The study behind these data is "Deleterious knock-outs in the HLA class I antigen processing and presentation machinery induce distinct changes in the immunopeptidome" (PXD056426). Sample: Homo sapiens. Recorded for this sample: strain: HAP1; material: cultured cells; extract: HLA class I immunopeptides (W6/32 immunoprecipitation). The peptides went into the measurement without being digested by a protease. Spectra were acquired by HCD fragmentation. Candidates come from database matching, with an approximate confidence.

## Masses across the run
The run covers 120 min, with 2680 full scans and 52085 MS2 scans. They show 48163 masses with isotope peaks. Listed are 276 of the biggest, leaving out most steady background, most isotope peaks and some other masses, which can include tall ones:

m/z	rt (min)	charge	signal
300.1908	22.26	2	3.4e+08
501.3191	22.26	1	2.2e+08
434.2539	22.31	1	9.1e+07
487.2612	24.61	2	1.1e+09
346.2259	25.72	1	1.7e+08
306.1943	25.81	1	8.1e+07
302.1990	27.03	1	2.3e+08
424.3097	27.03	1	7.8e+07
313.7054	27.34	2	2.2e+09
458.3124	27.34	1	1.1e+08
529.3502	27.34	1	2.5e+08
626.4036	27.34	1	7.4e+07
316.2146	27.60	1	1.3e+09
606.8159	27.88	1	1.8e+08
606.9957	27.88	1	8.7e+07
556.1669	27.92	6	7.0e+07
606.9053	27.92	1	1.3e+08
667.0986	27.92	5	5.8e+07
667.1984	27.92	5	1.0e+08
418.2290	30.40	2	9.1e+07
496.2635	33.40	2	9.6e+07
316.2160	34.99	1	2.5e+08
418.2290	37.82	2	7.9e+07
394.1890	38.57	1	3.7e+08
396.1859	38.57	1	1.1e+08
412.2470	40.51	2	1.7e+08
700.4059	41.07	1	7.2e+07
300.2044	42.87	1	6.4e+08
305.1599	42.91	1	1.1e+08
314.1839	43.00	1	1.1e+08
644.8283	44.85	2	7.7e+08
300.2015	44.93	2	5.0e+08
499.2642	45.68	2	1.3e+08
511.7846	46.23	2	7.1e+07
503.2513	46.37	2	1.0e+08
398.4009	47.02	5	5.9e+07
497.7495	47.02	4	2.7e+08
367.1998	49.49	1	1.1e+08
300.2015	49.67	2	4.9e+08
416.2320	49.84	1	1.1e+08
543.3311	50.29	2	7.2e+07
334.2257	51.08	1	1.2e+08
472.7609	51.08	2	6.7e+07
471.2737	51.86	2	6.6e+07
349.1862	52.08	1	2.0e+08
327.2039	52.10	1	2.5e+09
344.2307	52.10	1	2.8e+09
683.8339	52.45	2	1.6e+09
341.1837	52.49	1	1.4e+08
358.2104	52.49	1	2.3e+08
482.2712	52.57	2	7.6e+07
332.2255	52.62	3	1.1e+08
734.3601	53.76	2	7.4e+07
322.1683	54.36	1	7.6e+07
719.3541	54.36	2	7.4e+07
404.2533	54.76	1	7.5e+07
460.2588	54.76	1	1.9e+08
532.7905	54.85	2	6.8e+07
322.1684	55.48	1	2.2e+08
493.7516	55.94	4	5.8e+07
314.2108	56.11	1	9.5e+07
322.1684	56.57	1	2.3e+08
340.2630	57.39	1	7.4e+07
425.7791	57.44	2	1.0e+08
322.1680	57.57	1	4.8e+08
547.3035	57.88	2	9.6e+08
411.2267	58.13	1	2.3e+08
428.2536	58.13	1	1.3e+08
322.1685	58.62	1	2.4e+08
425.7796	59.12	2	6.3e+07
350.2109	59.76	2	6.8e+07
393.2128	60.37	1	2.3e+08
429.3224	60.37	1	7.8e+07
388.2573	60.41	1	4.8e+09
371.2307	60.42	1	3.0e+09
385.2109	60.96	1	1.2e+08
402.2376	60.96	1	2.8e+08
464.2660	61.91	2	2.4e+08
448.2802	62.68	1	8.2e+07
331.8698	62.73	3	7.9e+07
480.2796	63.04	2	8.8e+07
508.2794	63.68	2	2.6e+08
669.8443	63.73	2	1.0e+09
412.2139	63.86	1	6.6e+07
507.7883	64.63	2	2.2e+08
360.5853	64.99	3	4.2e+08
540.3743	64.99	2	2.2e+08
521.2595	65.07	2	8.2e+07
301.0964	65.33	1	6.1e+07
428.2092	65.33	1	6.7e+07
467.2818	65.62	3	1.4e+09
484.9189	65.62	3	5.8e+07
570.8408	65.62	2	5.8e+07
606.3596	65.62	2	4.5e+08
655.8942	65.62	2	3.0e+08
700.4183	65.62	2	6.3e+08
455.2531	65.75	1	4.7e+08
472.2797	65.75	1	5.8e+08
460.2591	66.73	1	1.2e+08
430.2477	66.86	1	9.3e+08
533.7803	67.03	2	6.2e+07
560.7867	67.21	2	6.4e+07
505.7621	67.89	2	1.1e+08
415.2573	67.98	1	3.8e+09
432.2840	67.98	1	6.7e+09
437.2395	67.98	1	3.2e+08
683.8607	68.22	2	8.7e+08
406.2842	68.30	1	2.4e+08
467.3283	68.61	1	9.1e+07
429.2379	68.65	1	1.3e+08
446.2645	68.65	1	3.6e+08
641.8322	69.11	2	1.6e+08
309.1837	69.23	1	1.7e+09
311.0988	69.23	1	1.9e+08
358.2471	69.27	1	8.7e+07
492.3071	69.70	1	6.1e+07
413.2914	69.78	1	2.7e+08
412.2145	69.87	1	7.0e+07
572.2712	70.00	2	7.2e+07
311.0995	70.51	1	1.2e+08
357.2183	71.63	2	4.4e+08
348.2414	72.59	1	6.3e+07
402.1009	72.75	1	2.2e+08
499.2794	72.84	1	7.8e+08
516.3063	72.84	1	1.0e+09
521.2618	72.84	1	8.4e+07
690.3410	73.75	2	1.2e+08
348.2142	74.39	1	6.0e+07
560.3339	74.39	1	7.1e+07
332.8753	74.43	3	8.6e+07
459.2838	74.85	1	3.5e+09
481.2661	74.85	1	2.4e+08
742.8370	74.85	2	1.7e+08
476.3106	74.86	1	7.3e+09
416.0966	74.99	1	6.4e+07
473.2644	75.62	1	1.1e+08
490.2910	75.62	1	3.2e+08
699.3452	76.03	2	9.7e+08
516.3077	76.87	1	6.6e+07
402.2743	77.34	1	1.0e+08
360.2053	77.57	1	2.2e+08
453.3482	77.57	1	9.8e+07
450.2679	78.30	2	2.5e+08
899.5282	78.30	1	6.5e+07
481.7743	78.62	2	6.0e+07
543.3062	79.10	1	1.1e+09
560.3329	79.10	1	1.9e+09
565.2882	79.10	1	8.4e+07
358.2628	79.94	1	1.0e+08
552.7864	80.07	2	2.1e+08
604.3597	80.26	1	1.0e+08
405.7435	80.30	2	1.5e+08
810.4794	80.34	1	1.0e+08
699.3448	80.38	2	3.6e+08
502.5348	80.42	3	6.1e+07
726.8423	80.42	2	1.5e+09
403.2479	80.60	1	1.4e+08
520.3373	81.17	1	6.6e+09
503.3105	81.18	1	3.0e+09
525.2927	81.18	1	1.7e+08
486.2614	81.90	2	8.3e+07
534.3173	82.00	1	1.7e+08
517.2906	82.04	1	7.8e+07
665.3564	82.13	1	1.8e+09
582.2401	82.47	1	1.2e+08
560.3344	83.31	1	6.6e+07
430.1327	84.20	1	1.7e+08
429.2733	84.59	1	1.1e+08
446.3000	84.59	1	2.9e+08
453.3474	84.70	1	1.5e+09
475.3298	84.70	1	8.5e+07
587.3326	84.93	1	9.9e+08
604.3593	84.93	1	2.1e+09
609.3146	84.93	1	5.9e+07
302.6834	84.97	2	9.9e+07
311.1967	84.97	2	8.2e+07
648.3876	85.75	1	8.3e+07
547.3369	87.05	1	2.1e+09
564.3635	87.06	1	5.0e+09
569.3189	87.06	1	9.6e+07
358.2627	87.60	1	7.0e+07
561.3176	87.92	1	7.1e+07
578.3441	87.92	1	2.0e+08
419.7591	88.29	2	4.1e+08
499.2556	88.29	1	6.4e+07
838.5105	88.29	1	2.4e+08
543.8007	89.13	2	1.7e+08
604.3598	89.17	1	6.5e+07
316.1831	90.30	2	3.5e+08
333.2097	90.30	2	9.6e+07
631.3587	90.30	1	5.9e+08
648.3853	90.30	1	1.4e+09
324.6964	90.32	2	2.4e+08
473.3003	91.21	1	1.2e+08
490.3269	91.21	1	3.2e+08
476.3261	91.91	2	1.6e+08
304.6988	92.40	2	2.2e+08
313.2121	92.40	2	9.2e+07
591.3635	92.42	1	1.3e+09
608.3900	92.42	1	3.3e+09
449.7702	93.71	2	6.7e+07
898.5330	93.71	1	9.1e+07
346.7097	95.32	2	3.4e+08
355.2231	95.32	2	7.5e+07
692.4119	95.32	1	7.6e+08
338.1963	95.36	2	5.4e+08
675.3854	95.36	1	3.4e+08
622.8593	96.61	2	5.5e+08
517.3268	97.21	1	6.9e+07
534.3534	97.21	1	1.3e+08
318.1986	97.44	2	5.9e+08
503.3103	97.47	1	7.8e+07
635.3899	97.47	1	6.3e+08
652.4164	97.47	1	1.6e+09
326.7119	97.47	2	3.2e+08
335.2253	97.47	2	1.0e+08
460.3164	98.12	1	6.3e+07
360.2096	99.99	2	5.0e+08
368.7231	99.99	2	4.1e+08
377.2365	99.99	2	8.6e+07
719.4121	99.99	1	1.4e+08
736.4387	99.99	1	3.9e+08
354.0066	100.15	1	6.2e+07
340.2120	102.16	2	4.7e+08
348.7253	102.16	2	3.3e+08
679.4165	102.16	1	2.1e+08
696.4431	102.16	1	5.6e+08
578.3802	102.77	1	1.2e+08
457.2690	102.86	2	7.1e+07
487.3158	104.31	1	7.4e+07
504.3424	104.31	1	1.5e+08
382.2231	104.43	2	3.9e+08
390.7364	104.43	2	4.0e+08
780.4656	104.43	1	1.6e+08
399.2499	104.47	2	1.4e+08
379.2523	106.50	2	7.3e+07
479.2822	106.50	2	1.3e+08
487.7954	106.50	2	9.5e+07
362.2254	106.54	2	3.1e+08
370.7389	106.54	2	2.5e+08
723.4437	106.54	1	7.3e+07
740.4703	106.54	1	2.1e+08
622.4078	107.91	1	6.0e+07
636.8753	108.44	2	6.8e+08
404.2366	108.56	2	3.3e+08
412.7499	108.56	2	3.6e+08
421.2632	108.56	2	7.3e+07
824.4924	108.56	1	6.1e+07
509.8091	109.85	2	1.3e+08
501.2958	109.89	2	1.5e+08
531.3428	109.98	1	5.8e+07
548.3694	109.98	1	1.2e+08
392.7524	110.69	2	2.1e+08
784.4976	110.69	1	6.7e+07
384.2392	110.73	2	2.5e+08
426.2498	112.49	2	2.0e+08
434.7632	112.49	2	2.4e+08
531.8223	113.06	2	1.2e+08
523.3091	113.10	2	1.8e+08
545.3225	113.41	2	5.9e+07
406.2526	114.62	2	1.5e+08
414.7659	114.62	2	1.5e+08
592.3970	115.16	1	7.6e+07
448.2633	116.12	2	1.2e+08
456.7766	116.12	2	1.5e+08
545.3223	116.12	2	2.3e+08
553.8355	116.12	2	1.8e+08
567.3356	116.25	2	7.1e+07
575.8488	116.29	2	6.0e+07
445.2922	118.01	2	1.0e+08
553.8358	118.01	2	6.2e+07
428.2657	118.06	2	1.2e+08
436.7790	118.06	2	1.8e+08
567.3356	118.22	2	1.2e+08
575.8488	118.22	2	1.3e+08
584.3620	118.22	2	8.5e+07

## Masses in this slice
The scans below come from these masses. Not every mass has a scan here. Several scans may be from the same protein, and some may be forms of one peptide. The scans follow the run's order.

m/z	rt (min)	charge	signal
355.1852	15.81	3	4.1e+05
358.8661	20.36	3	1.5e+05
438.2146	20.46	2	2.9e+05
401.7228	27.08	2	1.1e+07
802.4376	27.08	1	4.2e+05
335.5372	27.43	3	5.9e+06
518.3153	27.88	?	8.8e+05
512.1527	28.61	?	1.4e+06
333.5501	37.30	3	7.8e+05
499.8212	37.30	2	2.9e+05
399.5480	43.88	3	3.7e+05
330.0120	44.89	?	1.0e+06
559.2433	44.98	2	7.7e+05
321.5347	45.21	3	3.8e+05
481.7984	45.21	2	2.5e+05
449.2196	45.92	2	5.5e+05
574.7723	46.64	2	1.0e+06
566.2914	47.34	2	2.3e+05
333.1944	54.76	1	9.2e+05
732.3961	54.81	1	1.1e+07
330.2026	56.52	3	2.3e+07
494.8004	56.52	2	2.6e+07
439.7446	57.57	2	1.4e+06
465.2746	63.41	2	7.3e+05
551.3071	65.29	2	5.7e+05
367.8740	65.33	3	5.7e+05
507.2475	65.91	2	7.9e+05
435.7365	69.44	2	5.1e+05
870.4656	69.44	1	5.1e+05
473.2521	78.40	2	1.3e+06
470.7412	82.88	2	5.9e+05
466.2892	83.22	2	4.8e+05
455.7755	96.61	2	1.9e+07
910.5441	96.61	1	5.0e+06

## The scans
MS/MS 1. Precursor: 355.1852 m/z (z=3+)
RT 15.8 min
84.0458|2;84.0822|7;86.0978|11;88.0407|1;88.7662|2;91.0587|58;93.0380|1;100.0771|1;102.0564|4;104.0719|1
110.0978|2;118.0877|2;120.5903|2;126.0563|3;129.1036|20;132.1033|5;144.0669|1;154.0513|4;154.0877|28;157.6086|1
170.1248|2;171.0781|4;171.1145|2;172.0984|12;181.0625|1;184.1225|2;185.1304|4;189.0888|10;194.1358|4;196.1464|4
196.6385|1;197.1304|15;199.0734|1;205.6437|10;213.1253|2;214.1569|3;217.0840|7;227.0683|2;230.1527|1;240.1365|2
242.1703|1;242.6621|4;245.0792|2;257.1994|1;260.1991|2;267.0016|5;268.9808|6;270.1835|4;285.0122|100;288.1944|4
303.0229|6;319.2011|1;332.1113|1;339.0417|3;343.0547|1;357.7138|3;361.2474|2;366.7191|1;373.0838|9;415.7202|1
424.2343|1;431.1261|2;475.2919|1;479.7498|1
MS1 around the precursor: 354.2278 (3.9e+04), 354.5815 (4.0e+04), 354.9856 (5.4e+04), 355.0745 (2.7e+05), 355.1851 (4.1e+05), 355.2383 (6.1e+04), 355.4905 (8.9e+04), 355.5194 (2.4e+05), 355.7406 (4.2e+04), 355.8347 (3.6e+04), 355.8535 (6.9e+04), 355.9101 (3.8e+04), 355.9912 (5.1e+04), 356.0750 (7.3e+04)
First choice: SEDEKNTKL
How sure: good
Matched peaks: E-H2O immonium 84.05 | K-NH3 immonium 84.08 | L/I immonium 86.10 | D immonium 88.04 | E immonium 102.06 | y1 132.10 | a2 189.09 | b2-H2O 199.07 | b2 217.08 | y2 260.20 | b3 332.11 | y6-H2O++ 357.71 | y3 361.25 | y6++ 366.72 | y7-NH3++ 415.72 | y7++ 424.23 | y4 475.29 | y8-H2O++ 479.75

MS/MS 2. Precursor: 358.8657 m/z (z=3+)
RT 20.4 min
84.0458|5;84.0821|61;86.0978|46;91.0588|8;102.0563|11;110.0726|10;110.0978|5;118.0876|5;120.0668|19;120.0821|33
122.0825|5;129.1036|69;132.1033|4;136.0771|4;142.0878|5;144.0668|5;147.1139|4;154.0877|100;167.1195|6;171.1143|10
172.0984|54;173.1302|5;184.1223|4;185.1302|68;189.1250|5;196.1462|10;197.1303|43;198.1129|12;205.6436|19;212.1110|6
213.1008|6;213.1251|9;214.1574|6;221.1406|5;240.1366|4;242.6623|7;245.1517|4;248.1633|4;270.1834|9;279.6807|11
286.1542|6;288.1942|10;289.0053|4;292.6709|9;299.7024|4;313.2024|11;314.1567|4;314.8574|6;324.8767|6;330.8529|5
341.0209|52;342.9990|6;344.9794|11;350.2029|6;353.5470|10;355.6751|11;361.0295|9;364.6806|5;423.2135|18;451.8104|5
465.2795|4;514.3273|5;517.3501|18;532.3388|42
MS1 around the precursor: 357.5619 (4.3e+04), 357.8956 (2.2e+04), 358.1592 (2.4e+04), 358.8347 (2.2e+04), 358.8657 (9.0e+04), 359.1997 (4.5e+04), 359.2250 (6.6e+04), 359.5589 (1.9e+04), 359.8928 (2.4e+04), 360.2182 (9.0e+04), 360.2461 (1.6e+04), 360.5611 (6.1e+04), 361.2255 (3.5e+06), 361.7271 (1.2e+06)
First choice: REHFGTVKT
How sure: good
Matched peaks: E-H2O immonium 84.05 | K-NH3 immonium 84.08 | y1-H2O 102.06 | H immonium 110.07 | y1 120.07 | F immonium 120.08 | b3++ 212.11 | y2 248.16 | b2 286.15 | b5++ 314.16 | b6-H2O++ 355.68 | b6++ 364.68 | b3 423.21

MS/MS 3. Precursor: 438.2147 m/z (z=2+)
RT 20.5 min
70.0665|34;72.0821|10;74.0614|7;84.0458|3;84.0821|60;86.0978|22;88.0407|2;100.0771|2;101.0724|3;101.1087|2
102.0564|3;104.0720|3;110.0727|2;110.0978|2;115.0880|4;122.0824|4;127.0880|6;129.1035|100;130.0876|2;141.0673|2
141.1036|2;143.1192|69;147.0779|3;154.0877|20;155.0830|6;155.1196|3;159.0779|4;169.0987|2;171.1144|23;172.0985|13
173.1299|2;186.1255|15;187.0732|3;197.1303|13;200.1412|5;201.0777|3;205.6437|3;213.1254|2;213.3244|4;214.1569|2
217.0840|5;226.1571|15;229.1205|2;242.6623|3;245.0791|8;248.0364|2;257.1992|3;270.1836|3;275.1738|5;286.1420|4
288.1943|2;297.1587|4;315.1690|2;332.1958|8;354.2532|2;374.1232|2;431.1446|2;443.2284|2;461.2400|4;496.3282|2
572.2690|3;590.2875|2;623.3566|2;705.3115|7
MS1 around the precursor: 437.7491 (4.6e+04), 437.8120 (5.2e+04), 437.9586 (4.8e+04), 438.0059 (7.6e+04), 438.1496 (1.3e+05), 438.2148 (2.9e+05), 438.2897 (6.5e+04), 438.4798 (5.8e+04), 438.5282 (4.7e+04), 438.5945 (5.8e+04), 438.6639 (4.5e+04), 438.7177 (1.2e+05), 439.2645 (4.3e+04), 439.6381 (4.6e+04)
First choice: GLDEEGKGA
How sure: firm
Matched peaks: E-H2O immonium 84.05 | K-NH3 immonium 84.08 | L/I immonium 86.10 | D immonium 88.04 | K immonium 101.11 | E immonium 102.06 | a2 143.12 | y2 147.08 | b2 171.11 | y3 275.17 | b3 286.14 | y4-NH3 315.17 | y4 332.20 | int(DEE) 374.12 | int(DEEG) 431.14 | y5-H2O 443.23 | y5 461.24 | y6-H2O 572.27 | y6 590.29 | y7 705.31

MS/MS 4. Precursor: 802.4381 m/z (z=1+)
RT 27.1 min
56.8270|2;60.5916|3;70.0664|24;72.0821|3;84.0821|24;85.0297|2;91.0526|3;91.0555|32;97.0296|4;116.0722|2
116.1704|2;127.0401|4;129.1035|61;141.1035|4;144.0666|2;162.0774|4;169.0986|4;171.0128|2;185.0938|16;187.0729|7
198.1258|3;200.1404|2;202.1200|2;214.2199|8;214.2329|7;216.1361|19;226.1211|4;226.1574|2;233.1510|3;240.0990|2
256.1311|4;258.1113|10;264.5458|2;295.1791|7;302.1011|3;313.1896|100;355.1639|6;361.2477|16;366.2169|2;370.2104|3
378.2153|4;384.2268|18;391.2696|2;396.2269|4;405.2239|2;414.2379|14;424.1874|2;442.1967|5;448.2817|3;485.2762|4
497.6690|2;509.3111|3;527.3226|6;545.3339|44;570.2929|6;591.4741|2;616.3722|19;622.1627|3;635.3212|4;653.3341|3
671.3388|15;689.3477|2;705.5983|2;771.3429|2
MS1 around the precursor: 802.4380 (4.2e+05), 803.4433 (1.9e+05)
First choice: GEAPSKTL
How sure: firm
Matched peaks: P immonium 70.07 | K-NH3 immonium 84.08 | b2 187.07 | y2 233.15 | int(APS) 256.13 | b3 258.11 | int(PSK-H2O) 295.18 | int(PSK) 313.19 | b4 355.16 | y3 361.25 | int(APSK) 384.23 | int(PSKT) 414.24 | b5-H2O 424.19 | b5 442.20 | y4 448.28 | y5-H2O 527.32 | y5 545.33 | b6 570.29 | y6 616.37 | b7-H2O 653.33 | b7 671.34

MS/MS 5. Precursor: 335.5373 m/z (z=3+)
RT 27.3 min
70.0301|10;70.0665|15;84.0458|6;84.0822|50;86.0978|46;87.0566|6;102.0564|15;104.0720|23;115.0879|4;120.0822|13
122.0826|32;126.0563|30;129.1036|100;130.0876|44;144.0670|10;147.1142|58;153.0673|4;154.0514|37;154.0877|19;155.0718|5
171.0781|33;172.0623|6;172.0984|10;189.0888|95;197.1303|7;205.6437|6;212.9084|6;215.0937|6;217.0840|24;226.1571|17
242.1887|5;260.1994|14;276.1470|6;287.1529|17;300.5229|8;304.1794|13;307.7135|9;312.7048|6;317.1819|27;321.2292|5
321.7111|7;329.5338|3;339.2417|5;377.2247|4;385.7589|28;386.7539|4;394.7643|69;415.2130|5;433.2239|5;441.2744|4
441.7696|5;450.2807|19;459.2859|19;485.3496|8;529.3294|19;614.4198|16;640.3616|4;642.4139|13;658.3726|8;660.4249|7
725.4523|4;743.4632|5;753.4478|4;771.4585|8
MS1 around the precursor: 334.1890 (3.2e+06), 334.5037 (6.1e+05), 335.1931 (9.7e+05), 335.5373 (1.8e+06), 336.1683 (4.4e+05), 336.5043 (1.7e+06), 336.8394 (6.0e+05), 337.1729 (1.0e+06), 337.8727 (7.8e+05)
First choice: SEFRPKIK
How sure: firm
Matched peaks: P immonium 70.07 | E-H2O immonium 84.05 | K-NH3 immonium 84.08 | L/I immonium 86.10 | E immonium 102.06 | F immonium 120.08 | y1-H2O 129.10 | y1-NH3 130.09 | y1 147.11 | a2 189.09 | b2 217.08 | y2-H2O 242.19 | y2 260.20 | y5++ 321.23 | prec-H2O+++ 329.53 | int(PKI) 339.24 | y6++ 394.76 | int(EFR-H2O) 415.21 | int(EFR) 433.22 | y7-H2O++ 450.28 | y7++ 459.29 | y4 485.35 | int(FRPK) 529.33

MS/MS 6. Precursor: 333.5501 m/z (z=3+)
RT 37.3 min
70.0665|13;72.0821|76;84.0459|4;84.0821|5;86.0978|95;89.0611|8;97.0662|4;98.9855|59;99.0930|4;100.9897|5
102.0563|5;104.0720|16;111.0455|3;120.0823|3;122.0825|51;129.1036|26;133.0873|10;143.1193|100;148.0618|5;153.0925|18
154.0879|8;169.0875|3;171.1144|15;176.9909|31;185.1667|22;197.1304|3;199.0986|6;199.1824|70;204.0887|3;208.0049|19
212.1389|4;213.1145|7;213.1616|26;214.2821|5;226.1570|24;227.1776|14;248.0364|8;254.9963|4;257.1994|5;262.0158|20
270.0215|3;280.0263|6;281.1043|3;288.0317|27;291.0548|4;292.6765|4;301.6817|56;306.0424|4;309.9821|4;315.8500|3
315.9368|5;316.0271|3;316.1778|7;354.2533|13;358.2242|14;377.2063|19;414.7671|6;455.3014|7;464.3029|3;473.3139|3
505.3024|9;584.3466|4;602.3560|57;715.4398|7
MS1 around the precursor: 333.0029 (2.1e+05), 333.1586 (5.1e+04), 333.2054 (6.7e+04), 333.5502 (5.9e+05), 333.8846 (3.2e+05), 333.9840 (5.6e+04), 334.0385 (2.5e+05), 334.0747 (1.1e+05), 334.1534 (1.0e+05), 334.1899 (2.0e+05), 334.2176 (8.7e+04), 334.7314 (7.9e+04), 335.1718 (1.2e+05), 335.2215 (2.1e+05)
First choice: AVLLPKKTE
How sure: firm
Matched peaks: P immonium 70.07 | V immonium 72.08 | E-H2O immonium 84.05 | K-NH3 immonium 84.08 | L/I immonium 86.10 | E immonium 102.06 | a2 143.12 | y1 148.06 | b2 171.11 | int(VL-CO) 185.17 | int(LL-CO) 199.18 | int(VL) 213.16 | int(PK) 226.16 | int(LL) 227.18 | int(KK) 257.20 | y5-H2O++ 292.68 | y5++ 301.68 | int(PKK) 354.25 | y6++ 358.22 | y3 377.21 | y7++ 414.77 | int(PKKT) 455.30 | y8++ 464.30 | y4 505.30 | y5-H2O 584.35 | y5 602.36 | y6 715.44

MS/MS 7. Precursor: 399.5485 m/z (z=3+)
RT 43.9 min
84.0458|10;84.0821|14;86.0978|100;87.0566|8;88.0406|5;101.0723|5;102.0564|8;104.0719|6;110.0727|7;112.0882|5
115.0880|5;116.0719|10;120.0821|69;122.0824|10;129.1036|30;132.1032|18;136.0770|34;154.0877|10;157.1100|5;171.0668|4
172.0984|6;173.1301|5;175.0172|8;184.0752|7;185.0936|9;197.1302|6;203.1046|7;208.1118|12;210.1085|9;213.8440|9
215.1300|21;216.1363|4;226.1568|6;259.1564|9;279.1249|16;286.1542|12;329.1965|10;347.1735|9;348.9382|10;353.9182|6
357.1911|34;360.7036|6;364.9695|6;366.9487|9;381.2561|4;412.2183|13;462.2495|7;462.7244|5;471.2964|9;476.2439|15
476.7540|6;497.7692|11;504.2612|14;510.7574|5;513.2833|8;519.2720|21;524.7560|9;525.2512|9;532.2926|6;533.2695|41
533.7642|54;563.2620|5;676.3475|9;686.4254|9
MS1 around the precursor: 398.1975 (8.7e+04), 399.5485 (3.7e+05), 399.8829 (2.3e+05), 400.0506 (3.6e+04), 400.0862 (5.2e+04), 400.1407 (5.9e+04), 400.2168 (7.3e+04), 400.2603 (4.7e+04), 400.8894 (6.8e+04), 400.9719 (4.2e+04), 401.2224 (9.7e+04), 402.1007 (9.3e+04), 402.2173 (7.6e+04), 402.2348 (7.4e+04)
First choice: REAFYRQNL
How sure: firm
Matched peaks: E-H2O immonium 84.05 | L/I immonium 86.10 | N immonium 87.06 | Q immonium 101.07 | E immonium 102.06 | R-NH3 immonium 112.09 | F immonium 120.08 | y1 132.10 | Y immonium 136.08 | b2 286.15 | a3 329.20 | b3 357.19 | b6++ 412.22 | b7++ 476.24 | b7++ isotope 476.75 | b4 504.26 | y4-NH3 513.28 | b8-NH3++ 524.76 | b8-NH3++ isotope 525.25 | b8++ 533.27 | b8++ isotope 533.76 | y5-NH3 676.35

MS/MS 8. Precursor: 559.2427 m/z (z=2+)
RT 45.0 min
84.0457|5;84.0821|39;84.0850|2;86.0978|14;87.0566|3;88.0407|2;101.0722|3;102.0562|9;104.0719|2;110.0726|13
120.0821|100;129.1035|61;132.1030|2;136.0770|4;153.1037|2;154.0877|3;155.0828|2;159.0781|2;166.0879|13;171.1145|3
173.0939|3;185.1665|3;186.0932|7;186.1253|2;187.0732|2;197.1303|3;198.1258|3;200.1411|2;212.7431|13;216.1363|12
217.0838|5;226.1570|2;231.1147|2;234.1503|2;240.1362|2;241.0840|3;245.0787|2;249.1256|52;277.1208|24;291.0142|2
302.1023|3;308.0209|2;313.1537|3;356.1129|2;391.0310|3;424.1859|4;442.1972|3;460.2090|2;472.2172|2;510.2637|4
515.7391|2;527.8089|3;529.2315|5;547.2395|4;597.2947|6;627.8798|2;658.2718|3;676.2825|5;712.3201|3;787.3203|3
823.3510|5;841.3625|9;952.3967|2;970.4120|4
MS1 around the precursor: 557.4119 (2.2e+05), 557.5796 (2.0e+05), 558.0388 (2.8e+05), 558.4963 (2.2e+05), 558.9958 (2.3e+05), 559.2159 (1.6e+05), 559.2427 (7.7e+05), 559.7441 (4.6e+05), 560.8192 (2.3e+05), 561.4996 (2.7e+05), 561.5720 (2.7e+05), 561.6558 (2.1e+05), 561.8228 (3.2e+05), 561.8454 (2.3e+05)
First choice: FEEDSKSEF
How sure: firm
Matched peaks: E-H2O immonium 84.05 | K-NH3 immonium 84.08 | D immonium 88.04 | E immonium 102.06 | F immonium 120.08 | y1 166.09 | int(SK-H2O) 198.13 | int(SK) 216.14 | int(SE) 217.08 | int(ED) 245.08 | a2 249.13 | b2 277.12 | int(EDSK) 460.21 | y4 510.26 | y5 597.29 | y6 712.32 | b7 823.35 | y7 841.36 | b8 952.40 | y8 970.41

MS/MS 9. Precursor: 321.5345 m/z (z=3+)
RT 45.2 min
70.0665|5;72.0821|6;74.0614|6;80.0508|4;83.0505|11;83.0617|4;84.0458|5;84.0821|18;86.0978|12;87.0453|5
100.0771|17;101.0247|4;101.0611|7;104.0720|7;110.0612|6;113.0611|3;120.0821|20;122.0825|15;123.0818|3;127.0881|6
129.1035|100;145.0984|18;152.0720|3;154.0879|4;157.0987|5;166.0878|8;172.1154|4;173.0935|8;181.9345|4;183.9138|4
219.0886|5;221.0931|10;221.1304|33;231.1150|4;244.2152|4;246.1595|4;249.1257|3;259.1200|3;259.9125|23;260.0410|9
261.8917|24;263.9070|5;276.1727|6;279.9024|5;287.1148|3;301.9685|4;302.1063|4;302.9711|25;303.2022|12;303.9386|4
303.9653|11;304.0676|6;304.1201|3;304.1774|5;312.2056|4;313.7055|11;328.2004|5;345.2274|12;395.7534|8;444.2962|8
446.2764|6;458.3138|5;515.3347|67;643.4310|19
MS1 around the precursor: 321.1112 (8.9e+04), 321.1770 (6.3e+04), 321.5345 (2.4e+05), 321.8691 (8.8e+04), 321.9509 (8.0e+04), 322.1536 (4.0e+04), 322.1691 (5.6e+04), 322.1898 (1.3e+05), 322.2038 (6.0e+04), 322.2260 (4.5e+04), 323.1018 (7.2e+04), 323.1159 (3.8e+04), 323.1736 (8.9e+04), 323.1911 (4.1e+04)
First choice: ATFKGIVRA
How sure: firm
Matched peaks: V immonium 72.08 | T immonium 74.06 | K-NH3 immonium 84.08 | L/I immonium 86.10 | F immonium 120.08 | a2 145.10 | b2 173.09 | y2 246.16 | y6-NH3++ 313.71 | y3-NH3 328.20 | y3 345.23 | y7++ 395.75 | y8++ 446.28 | y4 458.31 | y5 515.33 | y6 643.43

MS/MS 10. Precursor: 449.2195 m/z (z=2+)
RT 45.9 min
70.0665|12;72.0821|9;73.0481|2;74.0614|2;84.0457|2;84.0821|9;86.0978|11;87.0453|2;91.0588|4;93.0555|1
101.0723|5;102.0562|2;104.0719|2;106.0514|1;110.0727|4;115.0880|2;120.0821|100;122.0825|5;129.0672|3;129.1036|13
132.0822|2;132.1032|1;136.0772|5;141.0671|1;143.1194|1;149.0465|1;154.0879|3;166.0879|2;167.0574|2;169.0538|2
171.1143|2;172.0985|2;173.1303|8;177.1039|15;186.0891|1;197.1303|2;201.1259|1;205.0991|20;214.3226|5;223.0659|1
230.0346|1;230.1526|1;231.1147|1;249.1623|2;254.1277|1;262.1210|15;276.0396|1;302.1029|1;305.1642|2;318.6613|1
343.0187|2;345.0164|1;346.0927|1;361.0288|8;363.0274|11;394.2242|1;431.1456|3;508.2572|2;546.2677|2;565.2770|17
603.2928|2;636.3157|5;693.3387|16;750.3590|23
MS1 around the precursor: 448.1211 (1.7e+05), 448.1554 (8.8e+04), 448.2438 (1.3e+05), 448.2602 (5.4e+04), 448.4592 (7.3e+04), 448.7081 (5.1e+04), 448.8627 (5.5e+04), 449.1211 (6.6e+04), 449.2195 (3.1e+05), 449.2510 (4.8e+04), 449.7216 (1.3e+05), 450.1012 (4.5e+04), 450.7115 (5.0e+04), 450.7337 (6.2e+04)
First choice: FGGAGGREF
How sure: firm
Matched peaks: E-H2O immonium 84.05 | int(GA-CO) 101.07 | E immonium 102.06 | F immonium 120.08 | int(GA) 129.07 | y1 166.09 | a2 177.10 | int(GGA) 186.09 | b2 205.10 | b3 262.12 | y6++ 318.66 | y4 508.26 | y5 565.28 | y6 636.32 | y7 693.34 | y8 750.36

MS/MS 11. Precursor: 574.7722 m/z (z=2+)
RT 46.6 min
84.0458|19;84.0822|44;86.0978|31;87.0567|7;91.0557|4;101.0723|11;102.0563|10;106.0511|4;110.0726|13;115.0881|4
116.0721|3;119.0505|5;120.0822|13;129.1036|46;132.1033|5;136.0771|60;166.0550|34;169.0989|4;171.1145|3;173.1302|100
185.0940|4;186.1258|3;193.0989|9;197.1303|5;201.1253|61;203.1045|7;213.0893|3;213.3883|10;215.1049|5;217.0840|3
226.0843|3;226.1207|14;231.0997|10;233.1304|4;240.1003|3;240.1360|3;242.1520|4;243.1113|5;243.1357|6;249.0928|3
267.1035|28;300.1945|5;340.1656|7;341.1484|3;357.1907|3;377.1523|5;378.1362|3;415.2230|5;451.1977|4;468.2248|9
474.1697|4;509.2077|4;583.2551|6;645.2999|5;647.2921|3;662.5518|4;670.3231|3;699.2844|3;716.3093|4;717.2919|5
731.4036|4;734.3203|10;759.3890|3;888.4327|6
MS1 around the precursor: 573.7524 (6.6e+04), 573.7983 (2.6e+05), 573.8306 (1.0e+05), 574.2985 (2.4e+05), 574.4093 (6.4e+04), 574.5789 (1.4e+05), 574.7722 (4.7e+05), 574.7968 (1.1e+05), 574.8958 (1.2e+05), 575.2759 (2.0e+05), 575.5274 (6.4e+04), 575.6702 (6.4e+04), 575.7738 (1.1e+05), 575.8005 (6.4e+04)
First choice: SIVDPQNQTM[Oxidation]
How sure: firm
Matched peaks: Q-NH3 immonium 84.05 | L/I immonium 86.10 | N immonium 87.06 | Q immonium 101.07 | y1-CH4SO 102.06 | y1 166.06 | a2 173.13 | int(DP-CO) 185.09 | b2 201.13 | y2-CH4SO 203.10 | int(DP) 213.09 | int(VD) 215.10 | int(PQ) 226.12 | int(QN) 243.11 | y2-H2O 249.09 | y2 267.10 | b3 300.19 | int(PQN) 340.17 | int(DPQ) 341.15 | y3-H2O 377.15 | y3-NH3 378.14 | b4 415.22 | int(PQNQ) 468.22 | y4 509.21 | y6-CH4SO 670.32 | y6-H2O 716.31 | y6-NH3 717.29 | y6 734.32

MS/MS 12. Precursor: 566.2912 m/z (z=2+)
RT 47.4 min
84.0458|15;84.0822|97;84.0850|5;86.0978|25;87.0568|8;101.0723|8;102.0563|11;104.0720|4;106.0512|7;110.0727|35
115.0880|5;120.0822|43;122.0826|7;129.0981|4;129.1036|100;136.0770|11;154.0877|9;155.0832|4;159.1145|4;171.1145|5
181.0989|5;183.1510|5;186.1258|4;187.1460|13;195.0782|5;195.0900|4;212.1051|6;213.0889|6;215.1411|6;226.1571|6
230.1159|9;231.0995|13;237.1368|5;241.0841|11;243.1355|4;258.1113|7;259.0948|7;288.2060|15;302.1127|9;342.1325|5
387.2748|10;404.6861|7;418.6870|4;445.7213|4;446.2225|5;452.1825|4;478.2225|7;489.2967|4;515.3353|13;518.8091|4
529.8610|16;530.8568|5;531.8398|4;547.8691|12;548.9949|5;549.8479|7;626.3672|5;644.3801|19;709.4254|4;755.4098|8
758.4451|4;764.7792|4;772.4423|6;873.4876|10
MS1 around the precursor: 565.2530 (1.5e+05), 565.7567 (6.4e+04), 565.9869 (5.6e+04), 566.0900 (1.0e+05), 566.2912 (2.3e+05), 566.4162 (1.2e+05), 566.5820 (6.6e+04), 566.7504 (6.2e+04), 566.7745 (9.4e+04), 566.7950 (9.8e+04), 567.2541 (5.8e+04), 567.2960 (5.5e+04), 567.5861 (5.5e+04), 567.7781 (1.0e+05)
First choice: EETQEQVRL
How sure: firm
Matched peaks: E-H2O immonium 84.05 | L/I immonium 86.10 | Q immonium 101.07 | a1 102.06 | a2 231.10 | b2-H2O 241.08 | b2 259.09 | y2 288.21 | b3-H2O 342.13 | y3 387.27 | y4 515.34 | y5-H2O 626.37 | y5 644.38 | y6-NH3 755.41 | y6 772.44 | y7 873.49

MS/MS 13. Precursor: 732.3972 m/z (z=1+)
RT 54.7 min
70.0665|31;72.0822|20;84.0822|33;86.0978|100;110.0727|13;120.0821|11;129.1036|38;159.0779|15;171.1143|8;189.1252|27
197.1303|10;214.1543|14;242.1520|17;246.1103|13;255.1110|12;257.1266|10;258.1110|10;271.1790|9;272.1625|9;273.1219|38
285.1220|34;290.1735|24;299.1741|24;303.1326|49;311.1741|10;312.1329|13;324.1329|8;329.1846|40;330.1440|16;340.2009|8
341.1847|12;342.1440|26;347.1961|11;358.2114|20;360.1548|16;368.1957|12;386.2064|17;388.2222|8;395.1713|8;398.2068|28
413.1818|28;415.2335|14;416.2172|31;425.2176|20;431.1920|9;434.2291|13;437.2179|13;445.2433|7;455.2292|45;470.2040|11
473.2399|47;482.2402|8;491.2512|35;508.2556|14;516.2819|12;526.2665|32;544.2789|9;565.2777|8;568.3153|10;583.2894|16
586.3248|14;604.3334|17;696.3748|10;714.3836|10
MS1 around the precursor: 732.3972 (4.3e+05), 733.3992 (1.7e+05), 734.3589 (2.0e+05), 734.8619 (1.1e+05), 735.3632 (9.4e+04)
First choice: GAIGSGTGI
How sure: firm
Matched peaks: L/I immonium 86.10 | int(GT) 159.08 | y2-H2O 171.11 | y2 189.13 | a3 214.15 | b3 242.15 | int(SGT) 246.11 | a4 271.18 | y3-H2O 272.16 | y3 290.17 | b4 299.17 | int(GSGT) 303.13 | y4-H2O 329.18 | y4 347.20 | a5 358.21 | b5-H2O 368.20 | b5 386.21 | y5-H2O 416.22 | b6-H2O 425.22 | y5 434.23 | y6-H2O 473.24 | y6 491.25 | a7 516.28 | b7-H2O 526.27 | b7 544.28 | b8-H2O 583.29 | y7-H2O 586.32 | y7 604.33 | prec-H2O 714.38

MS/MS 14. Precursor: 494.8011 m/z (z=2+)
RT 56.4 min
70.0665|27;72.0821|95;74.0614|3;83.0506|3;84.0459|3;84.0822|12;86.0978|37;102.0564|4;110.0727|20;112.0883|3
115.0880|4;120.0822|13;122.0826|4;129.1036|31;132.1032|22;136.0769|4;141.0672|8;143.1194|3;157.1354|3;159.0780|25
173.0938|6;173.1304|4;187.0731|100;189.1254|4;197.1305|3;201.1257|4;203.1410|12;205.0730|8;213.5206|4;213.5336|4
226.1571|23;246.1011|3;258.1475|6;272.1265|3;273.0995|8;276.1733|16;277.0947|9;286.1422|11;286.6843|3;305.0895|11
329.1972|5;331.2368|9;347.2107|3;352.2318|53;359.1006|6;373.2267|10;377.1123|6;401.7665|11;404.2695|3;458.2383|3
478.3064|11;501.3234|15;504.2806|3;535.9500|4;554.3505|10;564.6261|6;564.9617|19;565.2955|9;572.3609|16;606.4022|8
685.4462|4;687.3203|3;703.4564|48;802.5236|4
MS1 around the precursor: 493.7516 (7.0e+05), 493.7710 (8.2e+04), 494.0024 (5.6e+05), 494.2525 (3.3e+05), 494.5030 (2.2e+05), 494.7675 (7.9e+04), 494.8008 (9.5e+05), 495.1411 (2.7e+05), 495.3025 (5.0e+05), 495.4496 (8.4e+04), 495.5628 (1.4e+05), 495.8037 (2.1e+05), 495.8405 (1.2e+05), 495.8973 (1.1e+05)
First choice: GEVPKFKAL
How sure: firm
Matched peaks: P immonium 70.07 | V immonium 72.08 | E-H2O immonium 84.05 | K-NH3 immonium 84.08 | L/I immonium 86.10 | E immonium 102.06 | F immonium 120.08 | y1 132.10 | a2 159.08 | b2 187.07 | int(VP) 197.13 | y2 203.14 | int(PK) 226.16 | a3 258.15 | int(KF) 276.17 | b3 286.14 | y3 331.24 | int(FKA) 347.21 | y6++ 352.23 | int(PKF) 373.23 | y7++ 401.77 | int(KFK) 404.27 | y4 478.31 | int(PKFK) 501.32 | int(PKFKA) 572.36 | y5 606.40 | y6 703.46 | y7 802.52

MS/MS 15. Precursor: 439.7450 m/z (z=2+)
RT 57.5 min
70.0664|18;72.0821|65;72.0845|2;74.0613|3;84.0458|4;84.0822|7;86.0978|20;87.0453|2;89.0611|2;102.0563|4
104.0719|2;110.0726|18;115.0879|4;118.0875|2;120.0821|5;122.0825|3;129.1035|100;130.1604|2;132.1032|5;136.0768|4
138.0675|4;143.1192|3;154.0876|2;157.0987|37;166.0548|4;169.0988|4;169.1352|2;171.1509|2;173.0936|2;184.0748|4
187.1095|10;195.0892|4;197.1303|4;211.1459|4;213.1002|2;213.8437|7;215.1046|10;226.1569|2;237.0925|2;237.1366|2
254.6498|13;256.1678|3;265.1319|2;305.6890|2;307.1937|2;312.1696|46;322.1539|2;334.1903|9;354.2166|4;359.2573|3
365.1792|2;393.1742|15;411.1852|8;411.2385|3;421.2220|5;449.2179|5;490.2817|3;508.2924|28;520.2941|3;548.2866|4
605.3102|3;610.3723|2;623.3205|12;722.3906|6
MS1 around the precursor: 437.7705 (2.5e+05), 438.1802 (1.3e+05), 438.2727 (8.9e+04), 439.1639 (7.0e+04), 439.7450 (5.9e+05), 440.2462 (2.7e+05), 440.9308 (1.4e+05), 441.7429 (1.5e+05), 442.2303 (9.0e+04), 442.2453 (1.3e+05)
First choice: GVVDPVHGV
How sure: firm
Matched peaks: P immonium 70.07 | V immonium 72.08 | H immonium 110.07 | y1 118.09 | a2 129.10 | b2 157.10 | int(PV-CO) 169.14 | int(VD-CO) 187.11 | int(HG) 195.09 | int(PV) 197.13 | int(VD) 215.10 | int(VH) 237.14 | y5++ 254.65 | b3 256.17 | y3 312.17 | int(PVH) 334.19 | y4 411.24 | int(DPVH) 449.22 | y5 508.29 | y6-H2O 605.31 | y6 623.32 | y7 722.39

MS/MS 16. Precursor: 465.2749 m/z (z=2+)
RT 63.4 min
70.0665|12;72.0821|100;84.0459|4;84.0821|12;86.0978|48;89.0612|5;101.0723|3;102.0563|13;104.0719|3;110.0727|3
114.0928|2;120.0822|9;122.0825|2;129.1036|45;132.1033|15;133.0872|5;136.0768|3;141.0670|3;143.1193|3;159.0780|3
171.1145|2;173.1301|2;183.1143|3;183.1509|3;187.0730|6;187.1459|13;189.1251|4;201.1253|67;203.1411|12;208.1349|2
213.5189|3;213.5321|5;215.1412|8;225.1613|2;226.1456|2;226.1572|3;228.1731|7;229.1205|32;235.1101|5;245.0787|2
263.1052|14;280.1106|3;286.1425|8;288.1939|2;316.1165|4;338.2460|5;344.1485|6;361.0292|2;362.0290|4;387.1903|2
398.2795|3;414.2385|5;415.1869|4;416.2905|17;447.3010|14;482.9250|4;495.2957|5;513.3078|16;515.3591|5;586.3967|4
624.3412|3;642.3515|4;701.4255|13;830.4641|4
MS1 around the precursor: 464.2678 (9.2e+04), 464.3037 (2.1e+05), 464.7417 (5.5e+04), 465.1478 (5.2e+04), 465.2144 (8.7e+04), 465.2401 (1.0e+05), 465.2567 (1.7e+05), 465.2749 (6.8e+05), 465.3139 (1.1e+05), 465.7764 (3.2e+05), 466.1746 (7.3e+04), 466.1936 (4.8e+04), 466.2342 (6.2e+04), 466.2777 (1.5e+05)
First choice: VEDAVKVGL
How sure: firm
Matched peaks: V immonium 72.08 | E-H2O immonium 84.05 | K-NH3 immonium 84.08 | L/I immonium 86.10 | E immonium 102.06 | y1-H2O 114.09 | y1 132.10 | int(DA-CO) 159.08 | y2-H2O 171.11 | int(DA) 187.07 | y2 189.13 | a2 201.13 | int(VK) 228.17 | b2 229.12 | int(ED) 245.08 | int(DAV) 286.14 | y3 288.19 | int(EDA) 316.12 | b3 344.15 | a4 387.19 | y4-H2O 398.28 | int(DAVK) 414.24 | b4 415.19 | y4 416.29 | y5 515.36 | y6 586.40 | b6-H2O 624.34 | b6 642.35 | y7 701.43 | y8 830.46

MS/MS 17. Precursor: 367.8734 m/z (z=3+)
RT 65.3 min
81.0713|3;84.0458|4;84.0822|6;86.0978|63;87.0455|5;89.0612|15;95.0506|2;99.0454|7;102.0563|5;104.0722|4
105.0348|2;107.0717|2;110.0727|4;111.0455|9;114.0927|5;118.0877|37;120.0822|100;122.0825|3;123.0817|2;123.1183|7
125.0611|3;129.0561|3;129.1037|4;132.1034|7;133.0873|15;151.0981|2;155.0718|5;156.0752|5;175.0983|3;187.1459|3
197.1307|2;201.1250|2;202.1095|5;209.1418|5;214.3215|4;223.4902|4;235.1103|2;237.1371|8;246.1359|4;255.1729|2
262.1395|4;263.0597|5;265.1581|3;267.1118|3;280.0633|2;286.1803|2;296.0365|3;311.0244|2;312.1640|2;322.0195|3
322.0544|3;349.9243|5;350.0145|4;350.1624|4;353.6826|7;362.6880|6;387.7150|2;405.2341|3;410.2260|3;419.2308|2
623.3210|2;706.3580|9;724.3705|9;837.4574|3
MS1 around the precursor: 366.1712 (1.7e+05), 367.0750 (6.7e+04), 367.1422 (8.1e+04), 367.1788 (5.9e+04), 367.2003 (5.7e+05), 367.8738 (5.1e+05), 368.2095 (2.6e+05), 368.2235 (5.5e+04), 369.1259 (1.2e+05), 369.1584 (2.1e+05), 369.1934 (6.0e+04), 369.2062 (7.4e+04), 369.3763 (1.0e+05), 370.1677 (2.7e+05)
First choice: KEHEVTIFV
How sure: firm
Matched peaks: E-H2O immonium 84.05 | K-NH3 immonium 84.08 | L/I immonium 86.10 | E immonium 102.06 | H immonium 110.07 | y1 118.09 | F immonium 120.08 | int(VT) 201.13 | y2 265.16 | int(EH) 267.11 | b5++ 312.16 | b6-H2O++ 353.68 | b6++ 362.69 | b7-H2O++ 410.23 | b7++ 419.23 | b5 623.32 | b6-H2O 706.36 | b6 724.37 | b7 837.46

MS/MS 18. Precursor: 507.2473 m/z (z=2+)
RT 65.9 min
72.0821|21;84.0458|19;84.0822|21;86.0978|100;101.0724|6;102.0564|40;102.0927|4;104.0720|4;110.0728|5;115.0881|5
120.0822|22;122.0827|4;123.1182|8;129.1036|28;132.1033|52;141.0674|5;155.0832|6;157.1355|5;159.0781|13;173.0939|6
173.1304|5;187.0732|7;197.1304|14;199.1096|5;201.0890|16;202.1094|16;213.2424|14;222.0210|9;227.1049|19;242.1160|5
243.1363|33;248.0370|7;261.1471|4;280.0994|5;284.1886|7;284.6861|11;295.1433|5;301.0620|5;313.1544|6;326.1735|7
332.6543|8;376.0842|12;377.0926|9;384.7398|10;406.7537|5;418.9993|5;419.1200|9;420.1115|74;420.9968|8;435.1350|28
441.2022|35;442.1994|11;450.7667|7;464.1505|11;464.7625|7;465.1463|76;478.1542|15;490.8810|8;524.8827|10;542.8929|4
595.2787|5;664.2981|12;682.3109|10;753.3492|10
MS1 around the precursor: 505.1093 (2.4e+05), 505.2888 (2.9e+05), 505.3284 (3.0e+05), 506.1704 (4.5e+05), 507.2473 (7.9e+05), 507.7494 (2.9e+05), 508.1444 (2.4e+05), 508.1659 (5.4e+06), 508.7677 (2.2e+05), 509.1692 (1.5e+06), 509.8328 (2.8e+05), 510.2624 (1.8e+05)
First choice: PEVDPGSAEL
How sure: firm
Matched peaks: V immonium 72.08 | E-H2O immonium 84.05 | L/I immonium 86.10 | E immonium 102.06 | y1 132.10 | a2 199.11 | b2 227.10 | int(PGS) 242.12 | y2-H2O 243.14 | y2 261.15 | int(PGSA) 313.15 | b3 326.17 | b4 441.20 | int(PGSAE) 442.20 | b6 595.28 | b7-H2O 664.30 | b7 682.31 | b8 753.35

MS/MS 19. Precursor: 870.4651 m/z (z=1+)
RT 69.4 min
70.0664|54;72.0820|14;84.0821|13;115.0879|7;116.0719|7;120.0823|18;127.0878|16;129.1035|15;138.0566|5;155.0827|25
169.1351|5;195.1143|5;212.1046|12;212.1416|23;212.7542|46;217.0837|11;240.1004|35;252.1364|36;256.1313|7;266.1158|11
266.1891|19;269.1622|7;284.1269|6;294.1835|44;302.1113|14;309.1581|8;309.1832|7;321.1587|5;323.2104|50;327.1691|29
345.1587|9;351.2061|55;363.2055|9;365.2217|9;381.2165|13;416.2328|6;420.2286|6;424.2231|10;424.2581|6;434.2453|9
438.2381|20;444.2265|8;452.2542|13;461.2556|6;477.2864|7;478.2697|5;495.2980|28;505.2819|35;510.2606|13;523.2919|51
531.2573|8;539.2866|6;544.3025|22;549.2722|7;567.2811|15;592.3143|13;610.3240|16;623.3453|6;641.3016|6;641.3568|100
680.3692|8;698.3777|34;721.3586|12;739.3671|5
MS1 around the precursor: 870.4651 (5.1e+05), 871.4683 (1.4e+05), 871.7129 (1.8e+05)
First choice: ATGPPVSEL
How sure: firm
Matched peaks: P immonium 70.07 | V immonium 72.08 | int(GPP) 252.14 | int(TGP) 256.13 | int(PPV) 294.18 | b4-H2O 309.16 | b4 327.17 | int(GPPV) 351.21 | int(PPVS) 381.22 | b5 424.22 | a6 495.30 | b6-H2O 505.28 | int(PPVSE) 510.26 | b6 523.29 | y5 544.30 | b7-H2O 592.31 | b7 610.32 | y6-H2O 623.35 | y6 641.36 | y7-H2O 680.37 | y7 698.38 | b8-H2O 721.36 | b8 739.37

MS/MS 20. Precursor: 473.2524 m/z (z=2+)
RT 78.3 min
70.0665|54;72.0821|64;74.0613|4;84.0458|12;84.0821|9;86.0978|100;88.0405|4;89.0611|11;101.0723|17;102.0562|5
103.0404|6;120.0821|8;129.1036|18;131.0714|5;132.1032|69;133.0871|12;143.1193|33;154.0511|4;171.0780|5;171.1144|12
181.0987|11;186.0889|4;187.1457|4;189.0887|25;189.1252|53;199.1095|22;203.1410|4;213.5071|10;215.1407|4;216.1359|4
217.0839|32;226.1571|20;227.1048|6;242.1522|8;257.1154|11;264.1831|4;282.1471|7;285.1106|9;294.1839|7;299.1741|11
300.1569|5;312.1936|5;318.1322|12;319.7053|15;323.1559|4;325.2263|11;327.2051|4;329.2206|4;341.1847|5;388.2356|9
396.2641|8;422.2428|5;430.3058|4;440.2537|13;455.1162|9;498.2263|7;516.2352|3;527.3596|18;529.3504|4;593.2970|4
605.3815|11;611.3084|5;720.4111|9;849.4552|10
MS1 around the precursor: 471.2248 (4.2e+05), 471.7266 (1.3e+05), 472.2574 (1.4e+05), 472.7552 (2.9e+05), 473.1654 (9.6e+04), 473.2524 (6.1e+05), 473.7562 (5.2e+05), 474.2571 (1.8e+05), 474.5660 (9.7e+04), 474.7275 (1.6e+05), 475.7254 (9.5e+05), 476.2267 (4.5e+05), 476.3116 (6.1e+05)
First choice: SETPTLQGL
How sure: firm
Matched peaks: P immonium 70.07 | T immonium 74.06 | E-H2O immonium 84.05 | L/I immonium 86.10 | Q immonium 101.07 | E immonium 102.06 | y1 132.10 | y2-H2O 171.11 | int(TP-H2O) 181.10 | int(QG) 186.09 | int(TL-CO) 187.15 | a2 189.09 | y2 189.13 | int(TP) 199.11 | int(TL) 215.14 | b2 217.08 | int(LQ) 242.15 | int(PTL-H2O) 294.18 | y3-H2O 299.17 | y3-NH3 300.16 | int(PTL) 312.19 | b3 318.13 | int(PTLQ) 440.25 | b5-H2O 498.23 | b5 516.24 | b6-H2O 611.31

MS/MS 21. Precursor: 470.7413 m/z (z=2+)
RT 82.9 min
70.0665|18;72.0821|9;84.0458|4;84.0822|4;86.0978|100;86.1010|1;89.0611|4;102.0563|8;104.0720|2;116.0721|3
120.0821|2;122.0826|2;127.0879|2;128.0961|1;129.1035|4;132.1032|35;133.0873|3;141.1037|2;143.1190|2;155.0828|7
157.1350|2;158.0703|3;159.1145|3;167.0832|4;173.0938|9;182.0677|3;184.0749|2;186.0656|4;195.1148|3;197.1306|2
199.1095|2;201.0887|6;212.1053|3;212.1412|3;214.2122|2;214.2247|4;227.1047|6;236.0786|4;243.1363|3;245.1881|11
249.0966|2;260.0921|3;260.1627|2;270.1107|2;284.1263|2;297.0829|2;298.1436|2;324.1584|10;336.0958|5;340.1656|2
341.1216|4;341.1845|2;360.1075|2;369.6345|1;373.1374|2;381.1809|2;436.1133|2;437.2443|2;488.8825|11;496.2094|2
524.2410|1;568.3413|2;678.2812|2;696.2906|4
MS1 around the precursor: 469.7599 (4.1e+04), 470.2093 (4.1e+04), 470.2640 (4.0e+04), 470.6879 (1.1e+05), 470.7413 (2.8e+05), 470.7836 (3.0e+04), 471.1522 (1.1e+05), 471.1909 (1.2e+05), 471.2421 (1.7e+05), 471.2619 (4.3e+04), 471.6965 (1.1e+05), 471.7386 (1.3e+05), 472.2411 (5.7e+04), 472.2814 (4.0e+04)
First choice: AEDGPPELL
How sure: firm
Matched peaks: P immonium 70.07 | E-H2O immonium 84.05 | L/I immonium 86.10 | E immonium 102.06 | int(GP-CO) 127.09 | y1 132.10 | int(GP) 155.08 | a2 173.09 | int(PP) 195.11 | int(PE-CO) 199.11 | b2 201.09 | int(PE) 227.10 | int(EL) 243.14 | y2 245.19 | int(DGP) 270.11 | int(PPE) 324.16 | b4 373.14 | int(GPPE) 381.18 | int(PPEL) 437.24 | y5 568.34 | b7-H2O 678.28 | b7 696.29

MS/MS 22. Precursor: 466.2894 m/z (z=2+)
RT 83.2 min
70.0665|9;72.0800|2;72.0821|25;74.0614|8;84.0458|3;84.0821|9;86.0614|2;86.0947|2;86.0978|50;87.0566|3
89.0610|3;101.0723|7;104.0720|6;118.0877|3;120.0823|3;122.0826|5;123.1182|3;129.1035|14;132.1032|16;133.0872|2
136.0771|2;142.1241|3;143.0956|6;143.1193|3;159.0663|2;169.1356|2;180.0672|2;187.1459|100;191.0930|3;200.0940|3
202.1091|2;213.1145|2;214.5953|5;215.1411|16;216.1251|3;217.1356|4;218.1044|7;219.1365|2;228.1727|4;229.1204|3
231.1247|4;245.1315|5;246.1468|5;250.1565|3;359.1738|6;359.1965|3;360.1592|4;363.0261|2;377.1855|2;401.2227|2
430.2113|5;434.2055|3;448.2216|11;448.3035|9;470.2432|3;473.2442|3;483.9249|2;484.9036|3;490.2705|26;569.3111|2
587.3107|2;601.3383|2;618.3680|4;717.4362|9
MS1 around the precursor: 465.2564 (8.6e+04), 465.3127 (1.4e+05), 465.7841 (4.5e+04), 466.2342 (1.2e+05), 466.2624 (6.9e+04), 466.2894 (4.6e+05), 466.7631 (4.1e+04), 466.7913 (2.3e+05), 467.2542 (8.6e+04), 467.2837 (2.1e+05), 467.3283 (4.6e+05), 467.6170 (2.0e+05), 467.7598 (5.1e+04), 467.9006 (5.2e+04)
First choice: TIVKPFNL
How sure: firm
Matched peaks: P immonium 70.07 | V immonium 72.08 | a1 74.06 | K-NH3 immonium 84.08 | L/I immonium 86.10 | N immonium 87.06 | F immonium 120.08 | y1 132.10 | a2 187.15 | b2 215.14 | int(PF-CO) 217.14 | int(VK) 228.17 | y2-NH3 229.12 | int(PF) 245.13 | y2 246.15 | int(PFN) 359.17 | y4-NH3 473.24 | y4 490.27 | y5-NH3 601.34 | y5 618.37 | y6 717.44

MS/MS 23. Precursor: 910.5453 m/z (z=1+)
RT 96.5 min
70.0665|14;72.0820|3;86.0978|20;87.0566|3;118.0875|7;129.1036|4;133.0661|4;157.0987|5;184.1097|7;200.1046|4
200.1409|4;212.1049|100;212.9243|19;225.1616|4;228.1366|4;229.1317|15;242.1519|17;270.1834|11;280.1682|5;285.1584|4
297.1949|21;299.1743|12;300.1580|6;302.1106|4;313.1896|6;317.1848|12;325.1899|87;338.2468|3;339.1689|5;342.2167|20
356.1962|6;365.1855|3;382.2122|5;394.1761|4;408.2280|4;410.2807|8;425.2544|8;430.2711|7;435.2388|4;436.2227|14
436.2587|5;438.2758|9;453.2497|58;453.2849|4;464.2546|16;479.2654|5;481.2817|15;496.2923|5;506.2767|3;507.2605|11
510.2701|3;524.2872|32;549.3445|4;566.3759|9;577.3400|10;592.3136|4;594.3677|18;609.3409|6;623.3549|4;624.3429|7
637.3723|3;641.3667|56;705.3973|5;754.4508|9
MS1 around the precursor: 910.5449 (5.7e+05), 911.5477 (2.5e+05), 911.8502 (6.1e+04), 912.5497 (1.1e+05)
First choice: GVLPNIQAV
How sure: firm
Matched peaks: P immonium 70.07 | V immonium 72.08 | L/I immonium 86.10 | N immonium 87.06 | y1 118.09 | a2 129.10 | b2 157.10 | b3 270.18 | y3-H2O 299.17 | int(IQA) 313.19 | y3 317.18 | int(LPN) 325.19 | int(NIQ) 356.20 | y4 430.27 | int(LPNI) 438.28 | int(PNIQ) 453.25 | a5 453.28 | b5-NH3 464.25 | b5 481.28 | int(PNIQA) 524.29 | a6 566.38 | b6-NH3 577.34 | b6 594.37 | y6-NH3 624.34 | y6 641.37 | b7-NH3 705.40 | y7 754.45

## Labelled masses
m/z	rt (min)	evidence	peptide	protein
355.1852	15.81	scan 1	SEDEKNTKL	HECTD1
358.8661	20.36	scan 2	REHFGTVKT	TSN
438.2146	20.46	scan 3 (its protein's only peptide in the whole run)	GLDEEGKGA	PSMB1 (rests on one peptide)
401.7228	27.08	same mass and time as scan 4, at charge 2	GEAPSKTL	PRELID1
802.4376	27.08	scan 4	GEAPSKTL	PRELID1
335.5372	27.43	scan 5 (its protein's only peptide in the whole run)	SEFRPKIK	HMGB3 (rests on one peptide)
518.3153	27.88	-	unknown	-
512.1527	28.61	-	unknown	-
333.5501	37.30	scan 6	AVLLPKKTE	H2AC4 (or a close relative)
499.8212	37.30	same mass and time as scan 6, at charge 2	AVLLPKKTE	H2AC4 (or a close relative)
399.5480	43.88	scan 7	REAFYRQNL	SEC61A1 (or a close relative)
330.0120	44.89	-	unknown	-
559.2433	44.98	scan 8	FEEDSKSEF	HECTD1
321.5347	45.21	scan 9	ATFKGIVRA	ACLY
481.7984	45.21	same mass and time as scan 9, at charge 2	ATFKGIVRA	ACLY
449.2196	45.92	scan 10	FGGAGGREF	KLHL11
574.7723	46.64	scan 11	SIVDPQNQTM[Oxidation]	PRELID1
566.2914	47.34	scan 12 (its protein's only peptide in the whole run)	EETQEQVRL	HAUS5 (rests on one peptide)
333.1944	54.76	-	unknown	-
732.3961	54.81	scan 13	GAIGSGTGI	SEC61A1 (or a close relative)
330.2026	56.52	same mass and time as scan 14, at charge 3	GEVPKFKAL	TPX2
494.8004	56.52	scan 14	GEVPKFKAL	TPX2
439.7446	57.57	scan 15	GVVDPVHGV	EPPK1
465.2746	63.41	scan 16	VEDAVKVGL	EPPK1
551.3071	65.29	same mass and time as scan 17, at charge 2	KEHEVTIFV	ACLY
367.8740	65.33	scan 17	KEHEVTIFV	ACLY
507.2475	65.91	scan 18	PEVDPGSAEL	FASN
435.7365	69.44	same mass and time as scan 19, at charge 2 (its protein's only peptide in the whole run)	ATGPPVSEL	H1-5 (rests on one peptide)
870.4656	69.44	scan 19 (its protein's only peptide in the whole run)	ATGPPVSEL	H1-5 (rests on one peptide)
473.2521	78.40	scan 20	SETPTLQGL	ABCC4
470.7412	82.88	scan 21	AEDGPPELL	RBBP7 (or a close relative)
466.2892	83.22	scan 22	TIVKPFNL	TPX2
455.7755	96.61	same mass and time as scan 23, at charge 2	GVLPNIQAV	H2AC4 (or a close relative)
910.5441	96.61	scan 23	GVLPNIQAV	H2AC4 (or a close relative)

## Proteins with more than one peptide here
- Scans 1 and 8: 2 peptides of E3 ubiquitin-protein ligase HECTD1 (HECTD1, Q9ULT8). These scans cover residues 2319-2327 and 2380-2388 of its 2610 residues.
- Scans 4 and 11: 2 peptides of PRELI domain-containing protein 1, mitochondrial (PRELID1, Q9Y255). These scans cover residues 84-93 and 171-178 of its 219 residues.
- Scans 6 and 23: 2 peptides of Histone H2A type 1-B/E (H2AC4, P04908). These scans cover residues 107-122 of its 130 residues. Each could also come from a close relative.
- Scans 7 and 13: 2 peptides of Protein transport protein Sec61 subunit alpha isoform 1 (SEC61A1, P61619). These scans cover residues 231-239 and 439-447 of its 476 residues. Each could also come from a close relative.
- Scans 9 and 17: 2 peptides of ATP-citrate synthase (ACLY, P53396). These scans cover residues 352-360 and 369-377 of its 1101 residues.
- Scans 14 and 22: 2 peptides of Targeting protein for Xklp2 (TPX2, Q9ULW0). These scans cover residues 302-309 and 561-569 of its 747 residues.
- Scans 15 and 16: 2 peptides of Epiplakin (EPPK1, P58107). These scans cover residues 1300-1308 and 1364-1372 of its 5088 residues.